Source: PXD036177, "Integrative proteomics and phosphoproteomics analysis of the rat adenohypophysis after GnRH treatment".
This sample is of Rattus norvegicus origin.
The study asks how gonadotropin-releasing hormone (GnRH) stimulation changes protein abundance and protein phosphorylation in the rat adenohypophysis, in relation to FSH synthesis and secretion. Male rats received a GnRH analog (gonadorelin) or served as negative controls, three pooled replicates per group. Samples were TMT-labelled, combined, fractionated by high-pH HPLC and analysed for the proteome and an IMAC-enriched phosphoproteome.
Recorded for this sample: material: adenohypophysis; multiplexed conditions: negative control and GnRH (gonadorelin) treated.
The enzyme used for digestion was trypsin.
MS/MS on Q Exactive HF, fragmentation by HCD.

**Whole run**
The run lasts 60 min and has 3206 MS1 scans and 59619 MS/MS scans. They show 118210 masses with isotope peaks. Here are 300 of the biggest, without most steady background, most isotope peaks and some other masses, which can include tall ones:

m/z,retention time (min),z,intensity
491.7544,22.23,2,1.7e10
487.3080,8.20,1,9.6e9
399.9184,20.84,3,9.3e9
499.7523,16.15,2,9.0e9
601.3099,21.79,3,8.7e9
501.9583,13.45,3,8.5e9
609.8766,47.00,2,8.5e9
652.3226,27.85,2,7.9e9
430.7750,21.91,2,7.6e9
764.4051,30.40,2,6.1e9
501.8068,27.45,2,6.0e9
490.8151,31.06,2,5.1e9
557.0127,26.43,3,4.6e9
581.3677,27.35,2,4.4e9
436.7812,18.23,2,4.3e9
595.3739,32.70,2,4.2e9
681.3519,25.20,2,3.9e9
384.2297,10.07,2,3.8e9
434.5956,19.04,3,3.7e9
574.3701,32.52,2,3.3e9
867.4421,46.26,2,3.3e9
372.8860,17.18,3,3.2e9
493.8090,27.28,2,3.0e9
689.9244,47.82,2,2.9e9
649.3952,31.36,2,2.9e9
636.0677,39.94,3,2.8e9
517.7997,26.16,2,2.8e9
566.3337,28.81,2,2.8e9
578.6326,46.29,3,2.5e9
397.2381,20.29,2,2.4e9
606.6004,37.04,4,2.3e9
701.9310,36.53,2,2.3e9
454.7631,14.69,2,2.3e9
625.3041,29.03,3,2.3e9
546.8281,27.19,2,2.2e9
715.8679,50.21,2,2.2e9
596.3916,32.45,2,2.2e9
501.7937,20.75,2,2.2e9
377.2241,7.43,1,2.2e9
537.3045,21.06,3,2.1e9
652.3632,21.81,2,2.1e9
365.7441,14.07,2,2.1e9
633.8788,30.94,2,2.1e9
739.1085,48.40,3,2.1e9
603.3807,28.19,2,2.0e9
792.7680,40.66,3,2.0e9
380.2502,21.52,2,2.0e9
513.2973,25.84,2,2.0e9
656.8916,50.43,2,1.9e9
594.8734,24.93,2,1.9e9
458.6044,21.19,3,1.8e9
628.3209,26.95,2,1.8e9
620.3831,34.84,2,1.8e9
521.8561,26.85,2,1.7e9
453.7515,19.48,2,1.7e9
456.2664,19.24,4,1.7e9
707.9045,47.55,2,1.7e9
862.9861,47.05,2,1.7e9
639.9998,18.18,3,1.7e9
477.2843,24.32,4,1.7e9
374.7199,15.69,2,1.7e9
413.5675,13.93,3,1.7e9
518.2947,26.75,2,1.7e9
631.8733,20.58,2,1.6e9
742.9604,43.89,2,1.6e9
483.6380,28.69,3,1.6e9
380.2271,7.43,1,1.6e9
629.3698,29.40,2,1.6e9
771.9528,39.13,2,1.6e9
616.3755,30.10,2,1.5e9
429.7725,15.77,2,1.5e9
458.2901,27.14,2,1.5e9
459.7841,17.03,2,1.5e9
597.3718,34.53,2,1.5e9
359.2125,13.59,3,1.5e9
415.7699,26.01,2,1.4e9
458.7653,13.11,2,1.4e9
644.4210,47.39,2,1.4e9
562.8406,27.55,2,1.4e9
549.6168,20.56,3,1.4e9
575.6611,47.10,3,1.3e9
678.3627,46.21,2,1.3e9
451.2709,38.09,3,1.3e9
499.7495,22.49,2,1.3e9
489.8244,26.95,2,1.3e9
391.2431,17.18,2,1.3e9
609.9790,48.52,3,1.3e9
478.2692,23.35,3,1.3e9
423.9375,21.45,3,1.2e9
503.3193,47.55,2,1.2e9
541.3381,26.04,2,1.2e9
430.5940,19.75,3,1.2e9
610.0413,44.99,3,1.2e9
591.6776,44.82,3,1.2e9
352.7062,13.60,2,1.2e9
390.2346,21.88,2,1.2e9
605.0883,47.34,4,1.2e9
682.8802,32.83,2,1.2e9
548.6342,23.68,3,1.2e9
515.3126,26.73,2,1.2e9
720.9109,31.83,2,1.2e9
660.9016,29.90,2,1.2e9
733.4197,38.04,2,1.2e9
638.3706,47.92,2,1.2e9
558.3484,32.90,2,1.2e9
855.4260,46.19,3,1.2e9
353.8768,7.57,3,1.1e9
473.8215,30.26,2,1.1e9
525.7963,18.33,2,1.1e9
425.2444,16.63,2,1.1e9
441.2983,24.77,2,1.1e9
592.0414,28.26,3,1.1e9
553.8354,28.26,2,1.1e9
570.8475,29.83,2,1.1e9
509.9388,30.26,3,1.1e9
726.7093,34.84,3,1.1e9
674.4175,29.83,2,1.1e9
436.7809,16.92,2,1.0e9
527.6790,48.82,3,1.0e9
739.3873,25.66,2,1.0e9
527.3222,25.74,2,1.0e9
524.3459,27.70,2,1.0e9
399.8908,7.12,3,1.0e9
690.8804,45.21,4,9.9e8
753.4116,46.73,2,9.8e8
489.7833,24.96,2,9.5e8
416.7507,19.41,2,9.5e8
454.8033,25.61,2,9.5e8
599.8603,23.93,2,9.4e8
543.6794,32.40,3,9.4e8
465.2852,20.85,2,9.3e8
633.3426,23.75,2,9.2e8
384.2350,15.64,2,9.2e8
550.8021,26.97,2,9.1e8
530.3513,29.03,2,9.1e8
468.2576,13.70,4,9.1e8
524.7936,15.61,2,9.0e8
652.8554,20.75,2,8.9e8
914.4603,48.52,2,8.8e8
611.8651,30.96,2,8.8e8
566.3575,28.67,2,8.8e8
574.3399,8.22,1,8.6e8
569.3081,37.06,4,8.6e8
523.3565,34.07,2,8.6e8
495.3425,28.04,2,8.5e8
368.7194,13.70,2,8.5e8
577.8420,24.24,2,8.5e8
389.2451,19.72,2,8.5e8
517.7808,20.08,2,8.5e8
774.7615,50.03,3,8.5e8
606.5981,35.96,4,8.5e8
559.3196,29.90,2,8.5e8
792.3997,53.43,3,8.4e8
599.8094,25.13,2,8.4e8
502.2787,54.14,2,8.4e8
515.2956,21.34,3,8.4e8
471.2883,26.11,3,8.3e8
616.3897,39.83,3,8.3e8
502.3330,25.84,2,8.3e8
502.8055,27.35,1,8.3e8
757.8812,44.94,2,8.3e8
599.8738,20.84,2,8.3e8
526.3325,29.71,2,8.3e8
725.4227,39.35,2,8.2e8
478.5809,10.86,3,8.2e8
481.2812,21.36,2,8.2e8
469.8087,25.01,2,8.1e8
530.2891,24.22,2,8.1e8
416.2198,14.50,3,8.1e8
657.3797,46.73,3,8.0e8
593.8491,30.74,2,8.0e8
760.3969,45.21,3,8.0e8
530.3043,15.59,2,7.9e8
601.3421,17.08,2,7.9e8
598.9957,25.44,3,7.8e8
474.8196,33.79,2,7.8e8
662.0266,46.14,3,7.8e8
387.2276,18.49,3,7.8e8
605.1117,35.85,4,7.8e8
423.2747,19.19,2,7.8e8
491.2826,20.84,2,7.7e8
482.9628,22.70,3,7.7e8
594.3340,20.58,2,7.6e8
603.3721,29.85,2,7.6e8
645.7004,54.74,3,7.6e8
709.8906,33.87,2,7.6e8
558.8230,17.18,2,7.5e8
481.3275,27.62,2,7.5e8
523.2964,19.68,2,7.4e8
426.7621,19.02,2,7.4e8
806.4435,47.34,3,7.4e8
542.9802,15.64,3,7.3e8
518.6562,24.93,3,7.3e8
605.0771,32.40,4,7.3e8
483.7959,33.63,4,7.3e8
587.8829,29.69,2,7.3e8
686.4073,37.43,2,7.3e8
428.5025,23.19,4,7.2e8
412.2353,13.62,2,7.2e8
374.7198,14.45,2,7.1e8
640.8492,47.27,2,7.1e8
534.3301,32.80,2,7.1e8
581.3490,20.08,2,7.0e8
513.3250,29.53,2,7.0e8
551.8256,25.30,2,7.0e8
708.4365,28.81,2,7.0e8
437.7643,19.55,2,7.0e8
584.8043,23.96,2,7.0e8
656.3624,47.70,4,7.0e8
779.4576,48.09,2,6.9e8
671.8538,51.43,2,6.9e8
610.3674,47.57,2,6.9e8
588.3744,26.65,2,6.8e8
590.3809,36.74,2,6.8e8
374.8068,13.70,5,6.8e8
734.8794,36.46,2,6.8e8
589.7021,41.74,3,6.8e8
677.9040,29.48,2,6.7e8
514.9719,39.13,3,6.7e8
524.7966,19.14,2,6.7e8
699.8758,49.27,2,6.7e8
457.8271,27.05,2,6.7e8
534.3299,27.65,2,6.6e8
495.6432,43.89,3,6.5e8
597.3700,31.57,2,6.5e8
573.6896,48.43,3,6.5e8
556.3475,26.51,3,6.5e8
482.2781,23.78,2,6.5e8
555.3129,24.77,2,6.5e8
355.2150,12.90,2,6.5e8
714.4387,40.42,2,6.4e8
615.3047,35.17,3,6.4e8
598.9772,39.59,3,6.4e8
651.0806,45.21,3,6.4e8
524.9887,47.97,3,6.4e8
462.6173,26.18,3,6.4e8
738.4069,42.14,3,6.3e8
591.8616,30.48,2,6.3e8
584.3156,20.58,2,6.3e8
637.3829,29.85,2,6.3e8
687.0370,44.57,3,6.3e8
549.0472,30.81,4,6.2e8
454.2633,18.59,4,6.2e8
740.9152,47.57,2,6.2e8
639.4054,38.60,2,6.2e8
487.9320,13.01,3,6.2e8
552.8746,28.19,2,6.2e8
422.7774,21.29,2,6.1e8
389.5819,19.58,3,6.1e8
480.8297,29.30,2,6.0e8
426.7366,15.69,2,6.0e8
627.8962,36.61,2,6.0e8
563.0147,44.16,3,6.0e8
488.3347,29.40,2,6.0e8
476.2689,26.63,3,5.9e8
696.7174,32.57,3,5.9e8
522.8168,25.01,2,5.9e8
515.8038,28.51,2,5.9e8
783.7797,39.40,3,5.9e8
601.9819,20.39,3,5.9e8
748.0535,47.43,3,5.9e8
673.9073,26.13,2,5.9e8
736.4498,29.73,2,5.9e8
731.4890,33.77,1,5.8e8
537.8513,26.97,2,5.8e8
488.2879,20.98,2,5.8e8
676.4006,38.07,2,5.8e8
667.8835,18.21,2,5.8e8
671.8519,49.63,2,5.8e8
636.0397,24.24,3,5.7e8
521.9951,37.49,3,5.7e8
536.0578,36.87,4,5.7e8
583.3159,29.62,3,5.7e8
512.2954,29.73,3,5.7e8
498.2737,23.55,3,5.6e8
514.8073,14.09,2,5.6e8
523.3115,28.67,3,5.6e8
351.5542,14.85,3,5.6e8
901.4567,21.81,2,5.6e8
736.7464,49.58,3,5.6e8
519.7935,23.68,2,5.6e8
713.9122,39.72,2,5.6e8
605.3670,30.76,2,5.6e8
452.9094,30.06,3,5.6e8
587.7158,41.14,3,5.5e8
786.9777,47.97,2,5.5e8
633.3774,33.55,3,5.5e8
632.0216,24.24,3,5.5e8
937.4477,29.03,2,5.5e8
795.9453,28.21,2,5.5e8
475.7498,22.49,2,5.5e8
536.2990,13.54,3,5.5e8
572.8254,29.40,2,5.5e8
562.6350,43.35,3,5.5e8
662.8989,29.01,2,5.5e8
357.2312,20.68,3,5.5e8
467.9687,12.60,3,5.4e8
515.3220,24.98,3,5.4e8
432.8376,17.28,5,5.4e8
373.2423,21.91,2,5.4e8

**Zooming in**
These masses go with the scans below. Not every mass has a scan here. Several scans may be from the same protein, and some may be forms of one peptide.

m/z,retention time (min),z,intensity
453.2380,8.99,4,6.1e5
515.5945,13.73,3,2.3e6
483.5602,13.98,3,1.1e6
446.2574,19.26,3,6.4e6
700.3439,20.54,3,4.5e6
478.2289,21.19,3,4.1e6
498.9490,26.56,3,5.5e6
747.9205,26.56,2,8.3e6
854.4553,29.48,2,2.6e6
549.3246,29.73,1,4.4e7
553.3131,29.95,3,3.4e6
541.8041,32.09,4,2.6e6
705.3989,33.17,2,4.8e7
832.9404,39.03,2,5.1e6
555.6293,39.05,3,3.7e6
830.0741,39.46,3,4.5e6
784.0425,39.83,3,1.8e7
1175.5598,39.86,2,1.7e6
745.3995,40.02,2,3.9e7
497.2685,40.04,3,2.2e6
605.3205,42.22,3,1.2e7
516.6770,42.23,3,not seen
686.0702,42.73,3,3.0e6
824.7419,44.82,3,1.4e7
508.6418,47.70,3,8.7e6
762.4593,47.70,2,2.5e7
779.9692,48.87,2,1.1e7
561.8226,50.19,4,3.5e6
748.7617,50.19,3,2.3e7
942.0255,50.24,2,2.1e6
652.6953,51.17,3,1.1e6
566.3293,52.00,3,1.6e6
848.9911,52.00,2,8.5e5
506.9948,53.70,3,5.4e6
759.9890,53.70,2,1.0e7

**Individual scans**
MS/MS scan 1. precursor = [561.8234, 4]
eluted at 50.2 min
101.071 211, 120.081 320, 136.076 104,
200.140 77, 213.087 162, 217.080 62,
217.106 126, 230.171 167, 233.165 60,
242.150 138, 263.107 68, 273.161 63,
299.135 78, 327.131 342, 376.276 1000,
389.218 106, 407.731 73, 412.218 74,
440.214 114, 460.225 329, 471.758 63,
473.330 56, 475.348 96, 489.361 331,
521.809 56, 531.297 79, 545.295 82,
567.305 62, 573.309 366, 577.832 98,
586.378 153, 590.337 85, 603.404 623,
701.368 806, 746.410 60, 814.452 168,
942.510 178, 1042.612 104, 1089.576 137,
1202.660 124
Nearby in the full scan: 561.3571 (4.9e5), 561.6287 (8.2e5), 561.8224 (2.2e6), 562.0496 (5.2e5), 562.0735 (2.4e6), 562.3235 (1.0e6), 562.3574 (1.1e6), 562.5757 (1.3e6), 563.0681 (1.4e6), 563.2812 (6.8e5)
Best match: [+229.1629]-DDIQIQFLPDNINIK[+229.1629]
Confidence in the match: 0.99
Other contenders: none
Peak annotations: 101.071 is immonium Q, 120.081 is immonium F, 213.087 is PD internal, 230.171 is intact tag, 242.150 is IQ internal, 327.131 is PDN internal, 376.276 is y1+, 389.218 is IQF internal, 440.214 is LPDN internal, 460.225 is b2+, 489.361 is y2+, 521.809 is y7++, 573.309 is b3+, 586.378 is y3-NH3+, 603.404 is y3+, 701.368 is b4+, 814.452 is b5+, 942.510 is b6+, 1042.612 is y7+, 1089.576 is b7+, 1202.660 is b8+

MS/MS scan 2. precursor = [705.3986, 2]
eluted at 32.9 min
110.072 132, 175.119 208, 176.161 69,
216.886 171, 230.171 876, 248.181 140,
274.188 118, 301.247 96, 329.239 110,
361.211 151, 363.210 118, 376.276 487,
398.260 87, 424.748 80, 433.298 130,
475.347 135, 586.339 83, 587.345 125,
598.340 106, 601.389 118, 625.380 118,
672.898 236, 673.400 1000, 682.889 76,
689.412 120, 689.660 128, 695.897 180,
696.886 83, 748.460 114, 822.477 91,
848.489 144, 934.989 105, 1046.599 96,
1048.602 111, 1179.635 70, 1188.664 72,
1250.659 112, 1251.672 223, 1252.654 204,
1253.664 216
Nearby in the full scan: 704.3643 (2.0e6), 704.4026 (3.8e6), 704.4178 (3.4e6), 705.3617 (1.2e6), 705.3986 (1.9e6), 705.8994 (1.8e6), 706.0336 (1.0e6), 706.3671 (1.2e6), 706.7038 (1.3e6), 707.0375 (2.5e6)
Best match: [+229.1629]-VAM[+15.9949]DFPGAK[+229.1629]
Confidence in the match: 0.90
Other contenders: none
Peak annotations: 230.171 is intact tag, 301.247 is a1+, 329.239 is b1+, 376.276 is y1+, 598.340 is b4-CH4SO+, 601.389 is y4+, 673.400 is prec-CH4SO++, 696.886 is prec-NH3++, 748.460 is y5+

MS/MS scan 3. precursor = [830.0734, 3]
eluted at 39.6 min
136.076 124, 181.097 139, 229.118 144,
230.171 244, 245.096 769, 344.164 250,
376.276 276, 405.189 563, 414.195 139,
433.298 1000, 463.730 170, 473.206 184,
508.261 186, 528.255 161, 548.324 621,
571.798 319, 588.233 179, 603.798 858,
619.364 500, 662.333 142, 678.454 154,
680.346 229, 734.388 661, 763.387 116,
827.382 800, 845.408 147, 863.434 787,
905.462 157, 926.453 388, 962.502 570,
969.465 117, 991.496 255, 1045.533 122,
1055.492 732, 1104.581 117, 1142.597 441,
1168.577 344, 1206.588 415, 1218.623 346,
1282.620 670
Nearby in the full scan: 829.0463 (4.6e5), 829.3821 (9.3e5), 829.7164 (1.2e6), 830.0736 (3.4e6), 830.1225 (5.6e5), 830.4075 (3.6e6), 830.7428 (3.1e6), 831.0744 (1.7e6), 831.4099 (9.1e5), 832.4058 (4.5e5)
Best match: [+229.1629]-YDATM[+15.9949]VEINPM[+15.9949]VEDADGK[+229.1629]
Confidence in the match: 0.99
Other contenders: none
Peak annotations: 136.076 is immonium Y, 229.118 is VE internal, 230.171 is intact tag, 245.096 is PM[+15.9949] internal, 344.164 is PM[+15.9949]V internal, 376.276 is y1+, 433.298 is y2+, 473.206 is PM[+15.9949]VE internal, 508.261 is b2+, 548.324 is y3+, 571.798 is y9-CH4SO++, 588.233 is PM[+15.9949]VED internal, 603.798 is y9++, 619.364 is y4+, 662.333 is b4-H2O+, 680.346 is b4+, 734.388 is y5+, 763.387 is b5-CH4SO+, 827.382 is b5+, 863.434 is y6+, 926.453 is b6+, 962.502 is y7+, 991.496 is b7-CH4SO+, 1045.533 is y8-CH4SO+, 1055.492 is b7+, 1104.581 is b8-CH4SO+, 1142.597 is y9-CH4SO+, 1168.577 is b8+, 1206.588 is y9+, 1218.623 is b9-CH4SO+, 1282.620 is b9+

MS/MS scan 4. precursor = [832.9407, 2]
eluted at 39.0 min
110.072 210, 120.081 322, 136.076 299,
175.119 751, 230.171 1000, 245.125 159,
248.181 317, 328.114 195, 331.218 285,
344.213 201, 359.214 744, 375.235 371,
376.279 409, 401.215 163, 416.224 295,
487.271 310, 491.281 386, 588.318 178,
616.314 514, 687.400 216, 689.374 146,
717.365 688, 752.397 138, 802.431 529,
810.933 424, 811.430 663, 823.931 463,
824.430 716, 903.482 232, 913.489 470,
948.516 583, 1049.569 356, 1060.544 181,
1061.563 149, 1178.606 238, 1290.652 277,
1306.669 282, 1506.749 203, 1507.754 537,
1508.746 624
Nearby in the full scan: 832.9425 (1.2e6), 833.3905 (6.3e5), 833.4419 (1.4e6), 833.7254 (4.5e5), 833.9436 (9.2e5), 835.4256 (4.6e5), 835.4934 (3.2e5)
Best match: [+229.1629]-EQETPVFTELSR
Confidence in the match: 0.99
Other contenders: none
Peak annotations: 120.081 is immonium F, 175.119 is y1+, 230.171 is intact tag, 245.125 is y2-NH3+, 331.218 is a1+, 359.214 is b1+, 375.235 is y3+, 487.271 is b2+, 588.318 is a3+, 616.314 is b3+, 717.365 is b4+, 752.397 is y6+, 823.931 is prec-H2O++, 824.430 is prec-NH3++, 913.489 is b6+, 948.516 is y8+, 1049.569 is y9+, 1060.544 is b7+, 1178.606 is y10+, 1290.652 is b9+, 1306.669 is y11+

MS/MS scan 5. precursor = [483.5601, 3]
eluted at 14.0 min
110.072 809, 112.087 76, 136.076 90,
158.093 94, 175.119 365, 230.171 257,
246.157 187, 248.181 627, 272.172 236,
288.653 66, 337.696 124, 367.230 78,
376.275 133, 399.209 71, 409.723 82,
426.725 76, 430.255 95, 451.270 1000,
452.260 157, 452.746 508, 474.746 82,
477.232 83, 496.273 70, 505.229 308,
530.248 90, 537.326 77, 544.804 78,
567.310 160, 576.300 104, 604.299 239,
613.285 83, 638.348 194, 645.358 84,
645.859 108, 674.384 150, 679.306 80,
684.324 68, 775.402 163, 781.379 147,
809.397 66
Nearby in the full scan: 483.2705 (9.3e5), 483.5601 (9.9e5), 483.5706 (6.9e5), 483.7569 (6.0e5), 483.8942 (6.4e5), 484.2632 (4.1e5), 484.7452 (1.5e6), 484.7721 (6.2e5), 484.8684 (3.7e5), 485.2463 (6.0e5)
Best match: [+229.1629]-DC[+57.0215]VPAM[+15.9949]MHSR
Confidence in the match: 0.90
Other contenders: [+229.1629]-DC[+57.0215]VPAMM[+15.9949]HSR (confidence 0.10)
Peak annotations, taking the likeliest candidate: 110.072 is immonium H, 112.087 is immonium R-NH3, 158.093 is y1-NH3+, 175.119 is y1+, 230.171 is intact tag, 399.209 is y3+, 477.232 is a2+, 505.229 is b2+, 530.248 is y4+, 576.300 is a3+, 604.299 is b3+, 613.285 is y5-CH4SO+, 684.324 is y6-CH4SO+, 781.379 is y7-CH4SO+

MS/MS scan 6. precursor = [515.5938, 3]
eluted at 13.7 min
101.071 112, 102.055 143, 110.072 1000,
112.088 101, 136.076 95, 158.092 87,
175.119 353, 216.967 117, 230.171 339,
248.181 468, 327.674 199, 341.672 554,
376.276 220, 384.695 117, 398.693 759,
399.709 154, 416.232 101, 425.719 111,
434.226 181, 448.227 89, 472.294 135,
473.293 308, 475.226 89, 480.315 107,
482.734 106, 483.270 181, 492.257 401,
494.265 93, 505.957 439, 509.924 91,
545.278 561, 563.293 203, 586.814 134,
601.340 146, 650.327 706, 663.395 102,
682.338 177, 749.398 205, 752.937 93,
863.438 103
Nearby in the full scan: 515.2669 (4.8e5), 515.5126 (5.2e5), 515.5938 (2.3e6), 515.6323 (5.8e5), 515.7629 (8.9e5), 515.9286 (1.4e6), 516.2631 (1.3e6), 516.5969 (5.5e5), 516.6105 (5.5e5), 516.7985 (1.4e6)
Best match: [+229.1629]-EAN[+0.9840]HNVSAPYGR
Confidence in the match: 0.95
Other contenders: none
Peak annotations: 102.055 is immonium E, 110.072 is immonium H, 112.088 is immonium R-NH3, 136.076 is immonium Y, 158.092 is y1-NH3+, 175.119 is y1+, 230.171 is intact tag, 341.672 is b4++, 398.693 is b5++, 448.227 is b6++, 475.226 is y4-NH3+, 482.734 is b7-H2O++, 492.257 is y4+, 509.924 is prec-NH3+++, 545.278 is b3+, 563.293 is y5+, 650.327 is y6+, 682.338 is b4+, 749.398 is y7+, 863.438 is y8+

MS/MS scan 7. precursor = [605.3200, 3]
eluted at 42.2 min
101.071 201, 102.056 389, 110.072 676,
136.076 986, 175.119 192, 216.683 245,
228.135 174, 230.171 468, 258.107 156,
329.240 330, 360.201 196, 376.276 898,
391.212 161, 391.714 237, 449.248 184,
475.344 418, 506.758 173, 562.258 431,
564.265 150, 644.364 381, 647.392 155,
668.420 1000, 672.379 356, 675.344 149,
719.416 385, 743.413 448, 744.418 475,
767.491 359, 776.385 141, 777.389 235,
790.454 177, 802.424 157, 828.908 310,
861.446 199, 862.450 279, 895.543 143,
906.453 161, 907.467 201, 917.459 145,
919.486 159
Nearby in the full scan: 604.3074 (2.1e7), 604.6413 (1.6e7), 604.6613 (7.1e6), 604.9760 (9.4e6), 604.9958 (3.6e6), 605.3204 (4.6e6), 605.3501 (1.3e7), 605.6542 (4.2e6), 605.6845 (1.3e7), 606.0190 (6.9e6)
Best match: [+229.1629]-ILAC[+57.0215]DDLDEAAK[+229.1629] + a sodium ion in place of a proton (+21.982 Da) (site open)
Confidence in the match: 0.35
Other contenders: none
Peak annotations: 102.056 is immonium E, 230.171 is intact tag, 376.276 is y1+, 449.248 is y6++, 506.758 is y7++, 564.265 is y8++, 647.392 is y4+, 802.424 is b5+, 907.467 is prec++, 917.459 is b6+

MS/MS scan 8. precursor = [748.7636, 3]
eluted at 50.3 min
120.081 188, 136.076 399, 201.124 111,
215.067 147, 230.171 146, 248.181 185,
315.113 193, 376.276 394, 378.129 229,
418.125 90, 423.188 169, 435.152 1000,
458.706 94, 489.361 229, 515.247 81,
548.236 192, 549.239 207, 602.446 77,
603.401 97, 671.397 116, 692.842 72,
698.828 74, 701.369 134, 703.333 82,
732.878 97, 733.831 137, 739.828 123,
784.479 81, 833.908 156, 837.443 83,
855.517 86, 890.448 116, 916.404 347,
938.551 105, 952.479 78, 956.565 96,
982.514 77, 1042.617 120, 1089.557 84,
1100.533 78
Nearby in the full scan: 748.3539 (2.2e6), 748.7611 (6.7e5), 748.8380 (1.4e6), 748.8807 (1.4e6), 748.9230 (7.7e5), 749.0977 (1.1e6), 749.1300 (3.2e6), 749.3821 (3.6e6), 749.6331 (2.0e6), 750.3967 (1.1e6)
The same neutral mass as scan 1, at another charge and at about the same time. Recurring here: that scan's b4+, y1+, y2+, y3+ and y7+.
Best match: [+229.1629]-DDIQIQFLPDNINIK[+229.1629]
Confidence in the match: 0.90
Other contenders: none
Peak annotations: 120.081 is immonium F, 230.171 is intact tag, 376.276 is y1+, 489.361 is y2+, 603.401 is y3+, 701.369 is b4+, 1042.617 is y7+

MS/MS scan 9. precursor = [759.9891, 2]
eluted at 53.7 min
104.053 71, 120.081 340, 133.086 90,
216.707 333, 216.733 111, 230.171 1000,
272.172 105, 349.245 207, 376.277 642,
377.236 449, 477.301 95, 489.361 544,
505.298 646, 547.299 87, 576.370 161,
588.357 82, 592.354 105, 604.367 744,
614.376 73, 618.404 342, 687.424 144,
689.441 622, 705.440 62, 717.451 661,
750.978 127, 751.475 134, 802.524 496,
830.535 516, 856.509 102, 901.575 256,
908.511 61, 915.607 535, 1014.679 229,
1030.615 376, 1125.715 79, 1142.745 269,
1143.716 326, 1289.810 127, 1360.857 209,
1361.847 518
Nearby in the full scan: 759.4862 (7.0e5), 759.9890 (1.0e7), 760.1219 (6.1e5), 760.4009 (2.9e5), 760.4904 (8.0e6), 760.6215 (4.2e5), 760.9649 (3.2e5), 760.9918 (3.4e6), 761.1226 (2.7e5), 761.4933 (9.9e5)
Best match: [+229.1629]-FQVLLAELK[+229.1629]
Confidence in the match: 0.99
Other contenders: none
Peak annotations: 120.081 is immonium F, 230.171 is intact tag, 349.245 is a1+, 376.277 is y1+, 377.236 is b1+, 477.301 is a2+, 489.361 is y2+, 505.298 is b2+, 576.370 is a3+, 604.367 is b3+, 618.404 is y3+, 689.441 is y4+, 717.451 is b4+, 750.978 is prec-H2O++, 751.475 is prec-NH3++, 802.524 is y5+, 830.535 is b5+, 901.575 is b6+, 915.607 is y6+, 1014.679 is y7+, 1030.615 is b7+, 1125.715 is y8-NH3+, 1142.745 is y8+

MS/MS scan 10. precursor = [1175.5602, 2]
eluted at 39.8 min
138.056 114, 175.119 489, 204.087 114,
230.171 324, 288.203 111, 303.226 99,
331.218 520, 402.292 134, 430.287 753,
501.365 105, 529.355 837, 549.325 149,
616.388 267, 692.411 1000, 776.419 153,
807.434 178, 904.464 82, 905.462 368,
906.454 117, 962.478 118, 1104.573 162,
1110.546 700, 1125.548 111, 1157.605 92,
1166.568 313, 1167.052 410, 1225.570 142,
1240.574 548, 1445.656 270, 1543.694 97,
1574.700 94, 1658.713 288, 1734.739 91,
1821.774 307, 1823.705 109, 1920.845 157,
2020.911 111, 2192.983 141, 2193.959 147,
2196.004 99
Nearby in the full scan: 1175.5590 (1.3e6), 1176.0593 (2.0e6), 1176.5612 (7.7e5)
Best match: [+229.1629]-TVVSC[+57.0215]EGYDSSEDQYILR
Confidence in the match: 0.99
Other contenders: none
Peak annotations: 175.119 is y1+, 230.171 is intact tag, 288.203 is y2+, 303.226 is a1+, 331.218 is b1+, 402.292 is a2+, 430.287 is b2+, 501.365 is a3+, 529.355 is b3+, 616.388 is b4+, 692.411 is y5+, 776.419 is b5+, 807.434 is y6+, 905.462 is b6+, 962.478 is b7+, 1110.546 is y9+, 1125.548 is b8+, 1167.052 is prec-NH3++, 1225.570 is y10+, 1240.574 is b9+, 1445.656 is y12+, 1543.694 is b12+, 1574.700 is y13+, 1658.713 is b13+, 1734.739 is y14+, 1821.774 is y15+, 1920.845 is y16+

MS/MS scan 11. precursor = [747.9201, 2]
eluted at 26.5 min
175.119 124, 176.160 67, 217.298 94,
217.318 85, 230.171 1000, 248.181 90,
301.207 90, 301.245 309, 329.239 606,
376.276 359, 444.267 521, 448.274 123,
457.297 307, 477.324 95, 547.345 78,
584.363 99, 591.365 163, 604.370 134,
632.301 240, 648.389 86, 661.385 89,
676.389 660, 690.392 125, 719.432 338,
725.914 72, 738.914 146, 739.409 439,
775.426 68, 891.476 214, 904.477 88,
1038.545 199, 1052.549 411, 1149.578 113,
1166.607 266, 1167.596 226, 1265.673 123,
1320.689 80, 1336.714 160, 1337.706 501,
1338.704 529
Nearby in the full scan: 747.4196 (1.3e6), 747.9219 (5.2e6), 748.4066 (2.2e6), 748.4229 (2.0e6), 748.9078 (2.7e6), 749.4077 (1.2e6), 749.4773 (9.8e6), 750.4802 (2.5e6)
Best match: [+229.1629]-VQFGNENTK[+229.1629]
Confidence in the match: 0.99
Other contenders: none
Peak annotations: 230.171 is intact tag, 301.245 is a1+, 329.239 is b1+, 376.276 is y1+, 457.297 is b2+, 477.324 is y2+, 591.365 is y3+, 604.370 is b3+, 661.385 is b4+, 738.914 is prec-H2O++, 739.409 is prec-NH3++, 775.426 is b5+, 891.476 is y6+, 904.477 is b6+, 1038.545 is y7+, 1149.578 is y8-NH3+, 1166.607 is y8+

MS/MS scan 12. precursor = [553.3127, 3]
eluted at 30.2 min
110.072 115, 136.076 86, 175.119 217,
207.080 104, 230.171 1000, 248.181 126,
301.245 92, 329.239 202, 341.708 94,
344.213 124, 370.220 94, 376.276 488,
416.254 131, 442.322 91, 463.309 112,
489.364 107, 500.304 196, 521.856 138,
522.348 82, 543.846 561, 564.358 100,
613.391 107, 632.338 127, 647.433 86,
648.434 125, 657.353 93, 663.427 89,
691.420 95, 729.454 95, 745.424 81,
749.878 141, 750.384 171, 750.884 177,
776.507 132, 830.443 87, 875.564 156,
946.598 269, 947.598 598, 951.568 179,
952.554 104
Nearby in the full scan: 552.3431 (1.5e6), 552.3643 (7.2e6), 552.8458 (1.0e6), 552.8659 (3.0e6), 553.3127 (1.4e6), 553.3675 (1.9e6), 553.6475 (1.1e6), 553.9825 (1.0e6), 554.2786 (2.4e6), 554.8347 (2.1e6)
Best match: [+229.1629]-REGPPFISEAAVR
Confidence in the match: 0.90
Other contenders: none
Peak annotations: 175.119 is y1+, 230.171 is intact tag, 416.254 is y4+, 632.338 is y6+, 657.353 is b10++, 745.424 is y7+

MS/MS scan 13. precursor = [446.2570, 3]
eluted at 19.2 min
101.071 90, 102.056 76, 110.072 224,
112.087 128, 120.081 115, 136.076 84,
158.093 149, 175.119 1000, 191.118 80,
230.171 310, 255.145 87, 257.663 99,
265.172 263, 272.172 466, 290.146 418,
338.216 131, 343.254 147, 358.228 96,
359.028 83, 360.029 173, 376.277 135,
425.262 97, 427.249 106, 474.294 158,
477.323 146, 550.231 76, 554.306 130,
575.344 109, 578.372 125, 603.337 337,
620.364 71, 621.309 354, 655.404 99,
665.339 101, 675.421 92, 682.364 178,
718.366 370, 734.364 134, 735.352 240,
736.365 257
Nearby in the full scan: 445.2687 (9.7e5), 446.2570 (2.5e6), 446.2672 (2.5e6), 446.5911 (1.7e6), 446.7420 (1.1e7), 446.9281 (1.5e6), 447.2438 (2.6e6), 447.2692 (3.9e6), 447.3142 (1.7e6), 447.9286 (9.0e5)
Best match: [+229.1629]-QSPLQEHLR
Confidence in the match: 0.99
Other contenders: none
Peak annotations: 101.071 is immonium Q, 102.056 is immonium E, 110.072 is immonium H, 112.087 is immonium R-NH3, 158.093 is y1-NH3+, 175.119 is y1+, 230.171 is intact tag, 358.228 is b1+, 425.262 is y3+, 427.249 is b2-H2O+, 554.306 is y4+, 655.404 is b4+, 665.339 is y5-NH3+, 682.364 is y5+

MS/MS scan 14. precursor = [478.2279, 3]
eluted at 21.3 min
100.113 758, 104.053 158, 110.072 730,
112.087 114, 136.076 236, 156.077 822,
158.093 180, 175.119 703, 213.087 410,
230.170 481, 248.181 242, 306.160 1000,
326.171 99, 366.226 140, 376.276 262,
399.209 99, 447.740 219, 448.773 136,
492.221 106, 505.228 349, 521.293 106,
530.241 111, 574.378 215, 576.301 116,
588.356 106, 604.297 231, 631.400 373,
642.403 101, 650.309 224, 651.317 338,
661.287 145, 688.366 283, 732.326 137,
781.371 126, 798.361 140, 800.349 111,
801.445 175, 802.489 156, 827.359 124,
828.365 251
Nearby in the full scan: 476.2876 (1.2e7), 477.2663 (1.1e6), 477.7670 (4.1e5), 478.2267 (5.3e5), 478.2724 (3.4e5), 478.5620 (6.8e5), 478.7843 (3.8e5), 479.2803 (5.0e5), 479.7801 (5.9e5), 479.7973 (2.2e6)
Compared with scan 5, this peptide measures about 16.00 Da lighter. Recurring here: scan 5's b2+, b3+, y1+, y3+ and y4+.
Best match: [+229.1629]-DC[+57.0215]VPAMMHSR
Confidence in the match: 0.99
Other contenders: none
Peak annotations: 104.053 is immonium M, 110.072 is immonium H, 112.087 is immonium R-NH3, 158.093 is y1-NH3+, 175.119 is y1+, 230.170 is intact tag, 399.209 is y3+, 505.228 is b2+, 530.241 is y4+, 576.301 is a3+, 604.297 is b3+, 661.287 is y5+, 732.326 is y6+

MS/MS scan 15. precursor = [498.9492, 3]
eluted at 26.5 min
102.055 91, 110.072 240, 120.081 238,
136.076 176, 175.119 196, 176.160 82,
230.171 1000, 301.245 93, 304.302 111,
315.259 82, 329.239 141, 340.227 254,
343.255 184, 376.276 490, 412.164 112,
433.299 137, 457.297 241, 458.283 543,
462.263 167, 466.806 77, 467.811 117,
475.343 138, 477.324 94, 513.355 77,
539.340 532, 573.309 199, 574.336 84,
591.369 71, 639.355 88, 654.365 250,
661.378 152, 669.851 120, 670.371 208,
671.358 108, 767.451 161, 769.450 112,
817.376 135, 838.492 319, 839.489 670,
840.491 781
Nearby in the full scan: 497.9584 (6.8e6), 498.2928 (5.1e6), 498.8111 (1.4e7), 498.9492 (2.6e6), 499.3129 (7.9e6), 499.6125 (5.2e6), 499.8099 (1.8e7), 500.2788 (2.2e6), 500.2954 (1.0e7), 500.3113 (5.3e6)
The same neutral mass as scan 11, at another charge and at about the same time. The peaks in common include scan 11's b1+, b2+, y1+, y2+ and y3+.
Best match: [+229.1629]-VQFGNENTK[+229.1629]
Confidence in the match: 0.99
Other contenders: none
Peak annotations: 102.055 is immonium E, 120.081 is immonium F, 230.171 is intact tag, 301.245 is a1+, 329.239 is b1+, 376.276 is y1+, 457.297 is b2+, 477.324 is y2+, 574.336 is y3-NH3+, 591.369 is y3+

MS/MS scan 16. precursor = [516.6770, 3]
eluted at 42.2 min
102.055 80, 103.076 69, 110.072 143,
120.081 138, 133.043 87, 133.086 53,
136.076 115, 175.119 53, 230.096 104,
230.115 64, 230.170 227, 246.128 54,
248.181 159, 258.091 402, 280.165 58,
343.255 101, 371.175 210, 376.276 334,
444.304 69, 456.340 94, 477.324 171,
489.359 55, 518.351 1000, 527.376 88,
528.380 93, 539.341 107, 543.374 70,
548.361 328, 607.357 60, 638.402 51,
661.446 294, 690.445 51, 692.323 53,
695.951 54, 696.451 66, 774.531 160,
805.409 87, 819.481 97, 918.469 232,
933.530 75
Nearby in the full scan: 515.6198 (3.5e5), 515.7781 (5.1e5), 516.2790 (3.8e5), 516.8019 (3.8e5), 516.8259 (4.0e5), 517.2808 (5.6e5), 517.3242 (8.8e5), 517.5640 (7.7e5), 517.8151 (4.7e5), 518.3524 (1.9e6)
Best match: [+229.1629]-K[+229.1629]PIFDLK[+229.1629]
Confidence in the match: 0.30
Other contenders: none
Peak annotations: 120.081 is immonium F, 230.170 is intact tag, 376.276 is y1+, 489.359 is y2+

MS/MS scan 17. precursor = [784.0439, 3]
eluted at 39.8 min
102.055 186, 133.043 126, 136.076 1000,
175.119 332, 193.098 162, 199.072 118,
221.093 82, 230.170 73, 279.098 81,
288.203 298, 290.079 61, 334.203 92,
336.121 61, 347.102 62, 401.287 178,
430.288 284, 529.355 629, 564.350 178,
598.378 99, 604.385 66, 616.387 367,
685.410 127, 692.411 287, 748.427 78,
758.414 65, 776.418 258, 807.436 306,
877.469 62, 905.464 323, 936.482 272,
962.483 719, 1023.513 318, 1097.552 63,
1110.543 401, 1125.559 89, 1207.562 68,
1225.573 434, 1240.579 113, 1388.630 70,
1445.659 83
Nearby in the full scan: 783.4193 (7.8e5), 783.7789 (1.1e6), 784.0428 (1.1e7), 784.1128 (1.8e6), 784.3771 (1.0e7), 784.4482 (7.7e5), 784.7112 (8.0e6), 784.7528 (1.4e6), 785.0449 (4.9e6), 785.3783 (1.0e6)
Same neutral mass as scan 10, at another charge and at about the same time. Shared peaks include that scan's b9+, y1+, y2+, y5+, y6+, y9+, y10+ and y12+.
Best match: [+229.1629]-TVVSC[+57.0215]EGYDSSEDQYILR
Confidence in the match: 0.99
Other contenders: none
Peak annotations: 102.055 is immonium E, 133.043 is immonium C(cam), 136.076 is immonium Y, 175.119 is y1+, 193.098 is GY-CO internal, 221.093 is GY internal, 230.170 is intact tag, 279.098 is YD internal, 288.203 is y2+, 290.079 is C[+57.0215]E internal, 336.121 is GYD internal, 347.102 is C[+57.0215]EG internal, 401.287 is y3+, 430.288 is b2+, 529.355 is b3+, 564.350 is y4+, 598.378 is b4-H2O+, 616.387 is b4+, 692.411 is y5+, 748.427 is a5+, 758.414 is b5-H2O+, 776.418 is b5+, 807.436 is y6+, 877.469 is a6+, 905.464 is b6+, 936.482 is y7+, 962.483 is b7+, 1023.513 is y8+, 1110.543 is y9+, 1207.562 is y10-H2O+, 1225.573 is y10+, 1240.579 is b9+, 1388.630 is y11+, 1445.659 is y12+

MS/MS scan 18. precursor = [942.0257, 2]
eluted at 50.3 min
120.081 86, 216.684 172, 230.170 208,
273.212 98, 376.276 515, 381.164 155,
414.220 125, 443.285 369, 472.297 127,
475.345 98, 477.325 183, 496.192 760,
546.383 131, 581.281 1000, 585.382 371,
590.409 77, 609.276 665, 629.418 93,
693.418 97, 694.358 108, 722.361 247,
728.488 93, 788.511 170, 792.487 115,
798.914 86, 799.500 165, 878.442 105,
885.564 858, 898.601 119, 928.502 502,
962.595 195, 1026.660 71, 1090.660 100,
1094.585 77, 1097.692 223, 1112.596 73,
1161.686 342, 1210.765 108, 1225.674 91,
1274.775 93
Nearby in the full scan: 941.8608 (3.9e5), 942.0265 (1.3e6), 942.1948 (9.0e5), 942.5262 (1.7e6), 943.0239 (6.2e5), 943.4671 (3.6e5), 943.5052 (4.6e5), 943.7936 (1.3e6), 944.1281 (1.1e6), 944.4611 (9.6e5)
Best match: [+229.1629]-C[+47.9847]DIIAQGIVM[+15.9949]AVK[+229.1629]
Confidence in the match: 0.90
Other contenders: none
Peak annotations: 230.170 is intact tag, 376.276 is y1+, 381.164 is b1+, 475.345 is y2+, 496.192 is b2+, 546.383 is y3+, 581.281 is a3+, 609.276 is b3+, 629.418 is y4-CH4SO+, 693.418 is y4+, 722.361 is b4+, 728.488 is y5-CH4SO+, 792.487 is y5+, 962.595 is y7+, 1026.660 is y8-CH4SO+, 1090.660 is y8+, 1097.692 is y9-CH4SO+, 1161.686 is y9+, 1274.775 is y10+

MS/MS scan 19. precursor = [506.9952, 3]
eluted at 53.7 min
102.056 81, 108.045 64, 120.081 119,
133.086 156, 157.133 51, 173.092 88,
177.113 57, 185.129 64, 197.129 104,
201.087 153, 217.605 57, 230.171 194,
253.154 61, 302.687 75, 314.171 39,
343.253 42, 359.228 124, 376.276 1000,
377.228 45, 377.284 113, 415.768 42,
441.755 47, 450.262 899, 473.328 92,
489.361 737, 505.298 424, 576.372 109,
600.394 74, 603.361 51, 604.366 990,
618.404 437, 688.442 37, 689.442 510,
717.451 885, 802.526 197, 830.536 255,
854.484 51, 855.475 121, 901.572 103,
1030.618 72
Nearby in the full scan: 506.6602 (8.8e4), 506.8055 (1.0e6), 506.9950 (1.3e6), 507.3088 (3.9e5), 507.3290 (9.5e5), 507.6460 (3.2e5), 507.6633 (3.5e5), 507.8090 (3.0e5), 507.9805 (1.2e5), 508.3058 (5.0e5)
Same neutral mass as scan 9, in a different charge state and at about the same time. The peaks in common include scan 9's b5+, b6+, b7+, y1+, y2+, y3+, y4+ and y5+.
Best match: [+229.1629]-FQVLLAELK[+229.1629]
Confidence in the match: 0.99
Other contenders: none
Peak annotations: 102.056 is immonium E, 120.081 is immonium F, 157.133 is LA-CO internal, 173.092 is AE-CO internal, 185.129 is LA internal, 201.087 is AE internal, 230.171 is intact tag, 314.171 is LAE internal, 376.276 is y1+, 489.361 is y2+, 505.298 is b2+, 576.372 is a3+, 600.394 is y3-H2O+, 604.366 is b3+, 618.404 is y3+, 689.442 is y4+, 717.451 is b4+, 802.526 is y5+, 830.536 is b5+, 901.572 is b6+, 1030.618 is b7+

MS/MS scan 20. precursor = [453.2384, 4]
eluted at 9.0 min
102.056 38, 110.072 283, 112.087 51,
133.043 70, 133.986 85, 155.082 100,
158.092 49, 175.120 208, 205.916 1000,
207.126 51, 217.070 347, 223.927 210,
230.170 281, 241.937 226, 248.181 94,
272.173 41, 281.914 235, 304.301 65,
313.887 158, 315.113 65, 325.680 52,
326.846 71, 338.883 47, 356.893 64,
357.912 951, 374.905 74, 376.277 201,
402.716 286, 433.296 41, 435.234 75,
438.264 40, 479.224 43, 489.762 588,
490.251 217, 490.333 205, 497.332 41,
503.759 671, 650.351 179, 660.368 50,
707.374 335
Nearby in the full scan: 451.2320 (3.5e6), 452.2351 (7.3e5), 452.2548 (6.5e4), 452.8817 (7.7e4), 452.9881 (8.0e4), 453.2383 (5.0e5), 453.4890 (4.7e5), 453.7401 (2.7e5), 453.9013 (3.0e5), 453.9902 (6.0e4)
Best match: [+229.1629]-ERPC[+57.0215]PHPGC[+57.0215]NK[+229.1629]
Confidence in the match: 0.98
Other contenders: none
Peak annotations: 102.056 is immonium E, 110.072 is immonium H, 112.087 is immonium R-NH3, 133.043 is immonium C(cam), 230.170 is intact tag, 315.113 is PGC[+57.0215] internal, 325.680 is y3++, 376.277 is y1+, 402.716 is y5++, 435.234 is b5++, 503.759 is b6++, 650.351 is y3+, 707.374 is y4+

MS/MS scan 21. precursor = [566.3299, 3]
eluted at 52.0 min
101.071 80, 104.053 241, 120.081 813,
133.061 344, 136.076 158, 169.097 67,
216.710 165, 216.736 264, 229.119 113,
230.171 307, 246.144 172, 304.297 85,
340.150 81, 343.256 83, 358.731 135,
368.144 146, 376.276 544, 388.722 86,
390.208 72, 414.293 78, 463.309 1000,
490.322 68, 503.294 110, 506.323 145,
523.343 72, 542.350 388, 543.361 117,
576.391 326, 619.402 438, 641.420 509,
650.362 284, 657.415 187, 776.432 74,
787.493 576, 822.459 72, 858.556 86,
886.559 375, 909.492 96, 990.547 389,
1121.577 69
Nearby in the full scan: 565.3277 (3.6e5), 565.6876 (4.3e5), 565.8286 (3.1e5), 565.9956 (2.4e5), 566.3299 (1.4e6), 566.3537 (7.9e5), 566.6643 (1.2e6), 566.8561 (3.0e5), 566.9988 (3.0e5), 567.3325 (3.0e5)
Best match: [+229.1629]-LAQVFSDMISK[+229.1629]
Confidence in the match: 0.99
Other contenders: none
Peak annotations: 101.071 is immonium Q, 104.053 is immonium M, 120.081 is immonium F, 230.171 is intact tag, 343.256 is b1+, 376.276 is y1+, 414.293 is b2+, 463.309 is y2+, 542.350 is b3+, 576.391 is y3+, 641.420 is b4+, 822.459 is y5+, 909.492 is y6+, 990.547 is b7+, 1121.577 is b8+

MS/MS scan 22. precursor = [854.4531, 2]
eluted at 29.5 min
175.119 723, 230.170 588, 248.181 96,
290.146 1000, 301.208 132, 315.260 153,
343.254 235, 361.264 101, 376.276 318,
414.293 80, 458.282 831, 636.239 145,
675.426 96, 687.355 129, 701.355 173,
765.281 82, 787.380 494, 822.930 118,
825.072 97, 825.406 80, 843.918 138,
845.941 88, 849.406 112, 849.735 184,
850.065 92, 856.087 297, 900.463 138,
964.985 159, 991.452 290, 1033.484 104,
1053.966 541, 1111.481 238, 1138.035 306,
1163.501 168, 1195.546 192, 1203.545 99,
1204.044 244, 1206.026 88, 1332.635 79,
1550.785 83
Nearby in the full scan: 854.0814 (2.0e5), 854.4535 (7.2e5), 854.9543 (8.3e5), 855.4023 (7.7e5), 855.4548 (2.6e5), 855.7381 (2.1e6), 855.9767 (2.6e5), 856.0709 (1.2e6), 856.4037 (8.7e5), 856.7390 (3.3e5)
Best match: [+229.1629]-ALC[+57.0215]SQEDIADK[+229.1629]
Confidence in the match: 0.55
Other contenders: none
Peak annotations: 230.170 is intact tag, 301.208 is b1+, 376.276 is y1+, 414.293 is b2+, 675.426 is y4+, 845.941 is prec-NH3++, 1033.484 is b7+, 1332.635 is b10+

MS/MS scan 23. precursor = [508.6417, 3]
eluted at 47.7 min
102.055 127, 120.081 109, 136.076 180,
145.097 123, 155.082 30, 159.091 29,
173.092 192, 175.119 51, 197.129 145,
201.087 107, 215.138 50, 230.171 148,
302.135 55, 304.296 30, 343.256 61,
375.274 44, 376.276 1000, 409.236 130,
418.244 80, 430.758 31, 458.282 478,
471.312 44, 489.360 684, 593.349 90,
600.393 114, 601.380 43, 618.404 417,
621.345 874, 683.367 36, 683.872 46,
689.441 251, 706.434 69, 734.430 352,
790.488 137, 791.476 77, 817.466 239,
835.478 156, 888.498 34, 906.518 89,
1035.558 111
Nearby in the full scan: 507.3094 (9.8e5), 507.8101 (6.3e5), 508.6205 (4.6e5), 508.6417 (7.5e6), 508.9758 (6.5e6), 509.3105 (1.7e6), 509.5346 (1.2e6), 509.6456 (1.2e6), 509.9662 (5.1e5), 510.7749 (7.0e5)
Best match: [+229.1629]-LDYITAEIK[+229.1629]
Confidence in the match: 0.99
Other contenders: none
Peak annotations: 102.055 is immonium E, 136.076 is immonium Y, 145.097 is TA-CO internal, 155.082 is TA-H2O internal, 173.092 is TA internal, 197.129 is IT-H2O internal, 201.087 is AE internal, 215.138 is IT internal, 230.171 is intact tag, 302.135 is TAE internal, 343.256 is b1+, 376.276 is y1+, 458.282 is b2+, 489.360 is y2+, 593.349 is a3+, 600.393 is y3-H2O+, 601.380 is y3-NH3+, 618.404 is y3+, 621.345 is b3+, 689.441 is y4+, 706.434 is a4+, 734.430 is b4+, 790.488 is y5+, 817.466 is b5-H2O+, 835.478 is b5+, 888.498 is b6-H2O+, 906.518 is b6+, 1035.558 is b7+

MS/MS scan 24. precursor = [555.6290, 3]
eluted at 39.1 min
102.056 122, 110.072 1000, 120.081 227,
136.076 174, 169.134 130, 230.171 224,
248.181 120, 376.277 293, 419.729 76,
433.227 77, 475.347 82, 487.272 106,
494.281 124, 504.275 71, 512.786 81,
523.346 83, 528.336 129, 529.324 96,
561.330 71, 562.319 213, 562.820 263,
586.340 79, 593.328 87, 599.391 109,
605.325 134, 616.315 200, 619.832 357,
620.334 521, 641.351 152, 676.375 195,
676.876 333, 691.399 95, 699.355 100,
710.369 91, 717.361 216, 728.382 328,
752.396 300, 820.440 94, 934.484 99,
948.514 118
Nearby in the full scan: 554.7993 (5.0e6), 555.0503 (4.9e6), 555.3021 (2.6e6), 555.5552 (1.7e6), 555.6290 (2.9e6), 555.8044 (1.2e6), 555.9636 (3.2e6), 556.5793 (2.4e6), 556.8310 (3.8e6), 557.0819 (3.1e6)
Same neutral mass as scan 4, at another charge and at about the same time. Recurring here: that scan's b2+, b3+, b4+, y6+ and y8+.
Best match: [+229.1629]-EQETPVFTELSR
Confidence in the match: 0.99
Other contenders: none
Peak annotations: 102.056 is immonium E, 120.081 is immonium F, 230.171 is intact tag, 487.272 is b2+, 504.275 is y4+, 605.325 is y5+, 616.315 is b3+, 699.355 is b4-H2O+, 717.361 is b4+, 752.396 is y6+, 948.514 is y8+
Likely also present: [+229.1629]-LAGGYENVPTVDIHM[+15.9949]K[+229.1629] (4+), giving 376.277 is y1+, 528.336 is b4+, 691.399 is b5+, 820.440 is b6+, 934.484 is b7+

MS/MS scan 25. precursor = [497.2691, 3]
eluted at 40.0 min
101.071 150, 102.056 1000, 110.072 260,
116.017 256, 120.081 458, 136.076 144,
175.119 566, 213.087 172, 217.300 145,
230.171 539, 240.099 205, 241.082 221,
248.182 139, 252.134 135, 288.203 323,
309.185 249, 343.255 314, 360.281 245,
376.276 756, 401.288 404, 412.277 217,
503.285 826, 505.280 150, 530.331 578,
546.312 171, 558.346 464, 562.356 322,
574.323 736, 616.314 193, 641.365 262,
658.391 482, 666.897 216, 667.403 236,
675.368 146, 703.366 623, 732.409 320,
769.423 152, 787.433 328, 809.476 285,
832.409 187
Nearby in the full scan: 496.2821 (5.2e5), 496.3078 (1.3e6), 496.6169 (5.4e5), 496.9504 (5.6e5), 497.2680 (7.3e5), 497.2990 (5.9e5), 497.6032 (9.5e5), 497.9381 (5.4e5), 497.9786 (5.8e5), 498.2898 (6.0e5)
Best match: [+229.1629]-LC[+57.0215]AEEQELLR
Confidence in the match: 0.99
Other contenders: none
Peak annotations: 101.071 is immonium Q, 102.056 is immonium E, 175.119 is y1+, 230.171 is intact tag, 288.203 is y2+, 343.255 is b1+, 401.288 is y3+, 503.285 is b2+, 530.331 is y4+, 574.323 is b3+, 641.365 is y5-NH3+, 658.391 is y5+, 675.368 is a4+, 703.366 is b4+, 769.423 is y6-H2O+, 787.433 is y6+, 832.409 is b5+

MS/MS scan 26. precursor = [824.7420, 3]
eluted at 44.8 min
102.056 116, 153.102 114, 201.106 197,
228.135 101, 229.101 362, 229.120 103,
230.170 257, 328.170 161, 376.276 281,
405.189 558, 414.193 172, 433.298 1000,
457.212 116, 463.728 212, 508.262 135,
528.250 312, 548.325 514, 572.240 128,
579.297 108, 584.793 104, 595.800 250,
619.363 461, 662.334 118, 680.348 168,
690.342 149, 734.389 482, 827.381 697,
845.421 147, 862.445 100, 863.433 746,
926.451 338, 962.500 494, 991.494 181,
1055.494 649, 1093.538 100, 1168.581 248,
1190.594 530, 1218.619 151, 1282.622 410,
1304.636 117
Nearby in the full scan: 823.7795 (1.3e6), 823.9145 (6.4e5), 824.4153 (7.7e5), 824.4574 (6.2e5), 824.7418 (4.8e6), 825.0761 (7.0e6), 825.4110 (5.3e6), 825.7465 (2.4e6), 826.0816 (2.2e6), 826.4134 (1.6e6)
Compared with scan 3, this peptide measures about 15.99 Da lighter. Recurring here: scan 3's b9+, y1+, y2+, y3+, y4+, y5+, y6+ and y7+. Shifted by that mass, divided by the ion's charge: that scan's y9+ to 1190.594, y9++ to 595.800.
Best match: [+229.1629]-YDATM[+15.9949]VEINPMVEDADGK[+229.1629]
Confidence in the match: 0.99
Other contenders: none
Peak annotations: 102.056 is immonium E, 201.106 is PM-CO internal, 228.135 is IN internal, 229.101 is PM internal, 229.120 is VE internal, 230.170 is intact tag, 328.170 is PMV internal, 376.276 is y1+, 433.298 is y2+, 457.212 is PMVE internal, 508.262 is b2+, 548.325 is y3+, 572.240 is PMVED internal, 579.297 is b3+, 595.800 is y9++, 619.363 is y4+, 662.334 is b4-H2O+, 680.348 is b4+, 734.389 is y5+, 827.381 is b5+, 845.421 is y6-H2O+, 863.433 is y6+, 926.451 is b6+, 962.500 is y7+, 991.494 is b7-CH4SO+, 1055.494 is b7+, 1093.538 is y8+, 1168.581 is b8+, 1190.594 is y9+, 1218.619 is b9-CH4SO+, 1282.622 is b9+, 1304.636 is y10+

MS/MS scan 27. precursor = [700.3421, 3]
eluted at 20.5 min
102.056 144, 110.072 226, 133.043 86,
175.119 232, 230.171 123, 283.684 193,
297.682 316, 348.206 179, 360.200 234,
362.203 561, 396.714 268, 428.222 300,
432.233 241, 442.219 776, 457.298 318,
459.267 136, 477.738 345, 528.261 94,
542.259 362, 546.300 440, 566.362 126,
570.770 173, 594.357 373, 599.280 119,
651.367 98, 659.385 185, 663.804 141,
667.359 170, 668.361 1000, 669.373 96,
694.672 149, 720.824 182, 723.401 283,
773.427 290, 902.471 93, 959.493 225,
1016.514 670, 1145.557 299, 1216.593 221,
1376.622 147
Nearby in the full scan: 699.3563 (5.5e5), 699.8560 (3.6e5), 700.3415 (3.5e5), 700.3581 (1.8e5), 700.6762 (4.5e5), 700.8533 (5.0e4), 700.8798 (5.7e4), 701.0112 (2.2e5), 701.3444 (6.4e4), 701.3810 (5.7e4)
Best match: [+229.1629]-LNHEC[+57.0215]AEGGENLSVGQR
Confidence in the match: 0.99
Other contenders: none
Peak annotations: 102.056 is immonium E, 110.072 is immonium H, 133.043 is immonium C(cam), 175.119 is y1+, 230.171 is intact tag, 297.682 is b3++, 360.200 is y3+, 362.203 is b4++, 442.219 is b5++, 457.298 is b2+, 459.267 is y4+, 477.738 is b6++, 542.259 is b7++, 546.300 is y5+, 566.362 is a3+, 570.770 is b8++, 594.357 is b3+, 599.280 is b9++, 659.385 is y6+, 663.804 is b10++, 694.672 is prec-NH3+++, 720.824 is b11++, 723.401 is b4+, 773.427 is y7+, 902.471 is y8+, 959.493 is y9+, 1016.514 is y10+, 1145.557 is y11+, 1216.593 is y12+, 1376.622 is y13+

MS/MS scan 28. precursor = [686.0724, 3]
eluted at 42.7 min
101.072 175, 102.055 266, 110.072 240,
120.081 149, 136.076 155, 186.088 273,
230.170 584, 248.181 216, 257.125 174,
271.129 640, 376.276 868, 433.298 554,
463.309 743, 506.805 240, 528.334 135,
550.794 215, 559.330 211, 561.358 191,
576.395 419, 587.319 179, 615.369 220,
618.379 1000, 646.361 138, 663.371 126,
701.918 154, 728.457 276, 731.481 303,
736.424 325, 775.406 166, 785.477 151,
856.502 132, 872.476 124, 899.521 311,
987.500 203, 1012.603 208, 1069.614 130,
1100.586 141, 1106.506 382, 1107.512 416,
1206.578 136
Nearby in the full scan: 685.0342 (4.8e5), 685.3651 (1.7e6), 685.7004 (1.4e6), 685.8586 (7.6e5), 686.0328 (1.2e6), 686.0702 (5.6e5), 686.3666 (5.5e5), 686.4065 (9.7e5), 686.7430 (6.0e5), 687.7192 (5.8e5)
Best match: [+229.1629]-AVQSIGNLGQQLGQGK[+229.1629]
Confidence in the match: 0.99
Other contenders: none
Peak annotations: 101.072 is immonium Q, 230.170 is intact tag, 376.276 is y1+, 433.298 is y2+, 528.334 is b3+, 561.358 is y3+, 615.369 is b4+, 618.379 is y4+, 728.457 is b5+, 785.477 is b6+, 899.521 is b7+, 1012.603 is b8+, 1069.614 is b9+

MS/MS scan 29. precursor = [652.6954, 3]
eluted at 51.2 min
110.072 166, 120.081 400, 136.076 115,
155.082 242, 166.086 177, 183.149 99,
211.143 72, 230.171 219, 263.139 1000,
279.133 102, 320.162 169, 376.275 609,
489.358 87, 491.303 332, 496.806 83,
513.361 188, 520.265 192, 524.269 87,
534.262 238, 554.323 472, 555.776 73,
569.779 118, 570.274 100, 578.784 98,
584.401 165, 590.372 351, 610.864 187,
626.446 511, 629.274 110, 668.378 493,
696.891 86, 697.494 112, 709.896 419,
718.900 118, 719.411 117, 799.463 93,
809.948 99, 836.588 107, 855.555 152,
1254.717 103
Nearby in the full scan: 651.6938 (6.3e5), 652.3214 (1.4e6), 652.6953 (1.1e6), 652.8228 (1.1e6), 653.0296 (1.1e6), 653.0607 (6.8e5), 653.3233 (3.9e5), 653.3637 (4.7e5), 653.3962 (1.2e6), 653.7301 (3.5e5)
Best match: [+229.1629]-ALVAIGTHDLDTLSGPF
Confidence in the match: 0.99
Other contenders: none
Peak annotations: 110.072 is immonium H, 120.081 is immonium F, 155.082 is GP internal, 166.086 is y1+, 230.171 is intact tag, 263.139 is y2+, 320.162 is y3+, 496.806 is b8++, 513.361 is b3+, 554.323 is b9++, 584.401 is b4+, 610.864 is b10++, 668.378 is b11++, 709.896 is b12-H2O++, 718.900 is b12++, 809.948 is b14-H2O++, 855.555 is b7+

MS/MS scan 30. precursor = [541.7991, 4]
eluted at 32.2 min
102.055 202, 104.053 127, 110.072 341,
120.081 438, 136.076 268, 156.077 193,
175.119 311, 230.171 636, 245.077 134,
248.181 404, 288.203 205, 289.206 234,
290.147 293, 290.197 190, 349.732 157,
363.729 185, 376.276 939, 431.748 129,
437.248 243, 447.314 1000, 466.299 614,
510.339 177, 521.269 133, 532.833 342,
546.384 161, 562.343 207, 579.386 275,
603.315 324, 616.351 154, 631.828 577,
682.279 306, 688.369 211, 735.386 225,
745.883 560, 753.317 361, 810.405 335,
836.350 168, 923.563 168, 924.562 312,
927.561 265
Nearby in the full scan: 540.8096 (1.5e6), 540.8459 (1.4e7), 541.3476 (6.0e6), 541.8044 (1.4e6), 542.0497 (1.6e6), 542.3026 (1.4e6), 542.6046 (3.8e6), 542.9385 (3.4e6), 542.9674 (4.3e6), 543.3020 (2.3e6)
Best match: unassigned

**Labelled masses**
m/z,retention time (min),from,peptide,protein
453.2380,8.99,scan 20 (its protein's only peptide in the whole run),[+229.1629]-ERPC[+57.0215]PHPGC[+57.0215]NK[+229.1629],Zfp276 (rests on one peptide)
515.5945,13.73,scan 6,[+229.1629]-EAN[+0.9840]HNVSAPYGR,Cyfip2
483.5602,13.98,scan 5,[+229.1629]-DC[+57.0215]VPAM[+15.9949]MHSR (site uncertain),Washc4
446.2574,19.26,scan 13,[+229.1629]-QSPLQEHLR,Commd4
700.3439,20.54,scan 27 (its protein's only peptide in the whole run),[+229.1629]-LNHEC[+57.0215]AEGGENLSVGQR,Abcc1 (rests on one peptide)
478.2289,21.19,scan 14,[+229.1629]-DC[+57.0215]VPAMMHSR,Washc4
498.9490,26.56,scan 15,[+229.1629]-VQFGNENTK[+229.1629],Rbm26
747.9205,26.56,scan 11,[+229.1629]-VQFGNENTK[+229.1629],Rbm26
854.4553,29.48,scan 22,[+229.1629]-ALC[+57.0215]SQEDIADK[+229.1629] (uncertain),"Farsb, if the peptide is right"
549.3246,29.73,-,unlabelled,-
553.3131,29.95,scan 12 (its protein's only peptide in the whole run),[+229.1629]-REGPPFISEAAVR,Emc6 (rests on one peptide)
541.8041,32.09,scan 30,unlabelled,-
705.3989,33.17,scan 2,[+229.1629]-VAM[+15.9949]DFPGAK[+229.1629],Amt
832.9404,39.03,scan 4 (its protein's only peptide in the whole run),[+229.1629]-EQETPVFTELSR,Kin (rests on one peptide)
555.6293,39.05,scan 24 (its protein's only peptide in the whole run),[+229.1629]-EQETPVFTELSR,Kin (rests on one peptide)
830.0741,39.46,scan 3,[+229.1629]-YDATM[+15.9949]VEINPM[+15.9949]VEDADGK[+229.1629],Sucla2
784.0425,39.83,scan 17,[+229.1629]-TVVSC[+57.0215]EGYDSSEDQYILR,Saraf
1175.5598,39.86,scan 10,[+229.1629]-TVVSC[+57.0215]EGYDSSEDQYILR,Saraf
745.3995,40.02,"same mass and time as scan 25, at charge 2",[+229.1629]-LC[+57.0215]AEEQELLR,Cdc16
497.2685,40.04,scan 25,[+229.1629]-LC[+57.0215]AEEQELLR,Cdc16
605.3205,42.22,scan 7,[+229.1629]-ILAC[+57.0215]DDLDEAAK[+229.1629] with a sodium ion in place of a proton (+21.982 Da) (unlocalised) (only a guess),"Sucla2, if the peptide is right"
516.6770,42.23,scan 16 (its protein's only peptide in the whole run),[+229.1629]-K[+229.1629]PIFDLK[+229.1629] (only a guess),"Nusap1, if the peptide is right (rests on one peptide)"
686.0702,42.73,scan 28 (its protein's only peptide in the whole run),[+229.1629]-AVQSIGNLGQQLGQGK[+229.1629],Rasal1 (rests on one peptide)
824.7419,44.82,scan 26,[+229.1629]-YDATM[+15.9949]VEINPMVEDADGK[+229.1629],Sucla2
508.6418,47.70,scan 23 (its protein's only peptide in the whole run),[+229.1629]-LDYITAEIK[+229.1629],Pfdn6 (rests on one peptide)
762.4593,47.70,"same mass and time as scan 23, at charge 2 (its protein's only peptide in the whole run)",[+229.1629]-LDYITAEIK[+229.1629],Pfdn6 (rests on one peptide)
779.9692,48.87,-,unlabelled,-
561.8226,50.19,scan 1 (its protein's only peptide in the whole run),[+229.1629]-DDIQIQFLPDNINIK[+229.1629],Nudcd1 (rests on one peptide)
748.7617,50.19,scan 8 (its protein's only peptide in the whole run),[+229.1629]-DDIQIQFLPDNINIK[+229.1629],Nudcd1 (rests on one peptide)
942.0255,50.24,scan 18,[+229.1629]-C[+47.9847]DIIAQGIVM[+15.9949]AVK[+229.1629],Sucla2
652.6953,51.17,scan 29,[+229.1629]-ALVAIGTHDLDTLSGPF,Farsb
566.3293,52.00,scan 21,[+229.1629]-LAQVFSDMISK[+229.1629],Tfrc
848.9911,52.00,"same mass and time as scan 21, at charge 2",[+229.1629]-LAQVFSDMISK[+229.1629],Tfrc
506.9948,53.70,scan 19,[+229.1629]-FQVLLAELK[+229.1629],Commd4
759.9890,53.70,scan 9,[+229.1629]-FQVLLAELK[+229.1629],Commd4

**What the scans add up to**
- Scans 3, 18 and 26: 2 peptides of Succinate--CoA ligase [ADP-forming] subunit beta, mitochondrial (Sucla2, A0A8I6A1U8). These scans cover residues 252-269 and 372-384 of its 451 residues. Scan 7 may belong here too.
- Scans 9, 13 and 19: 2 peptides of COMM domain containing 4 (Commd4, A0A8I5ZSV2). These scans cover residues 184-192 and 251-259 of its 269 residues.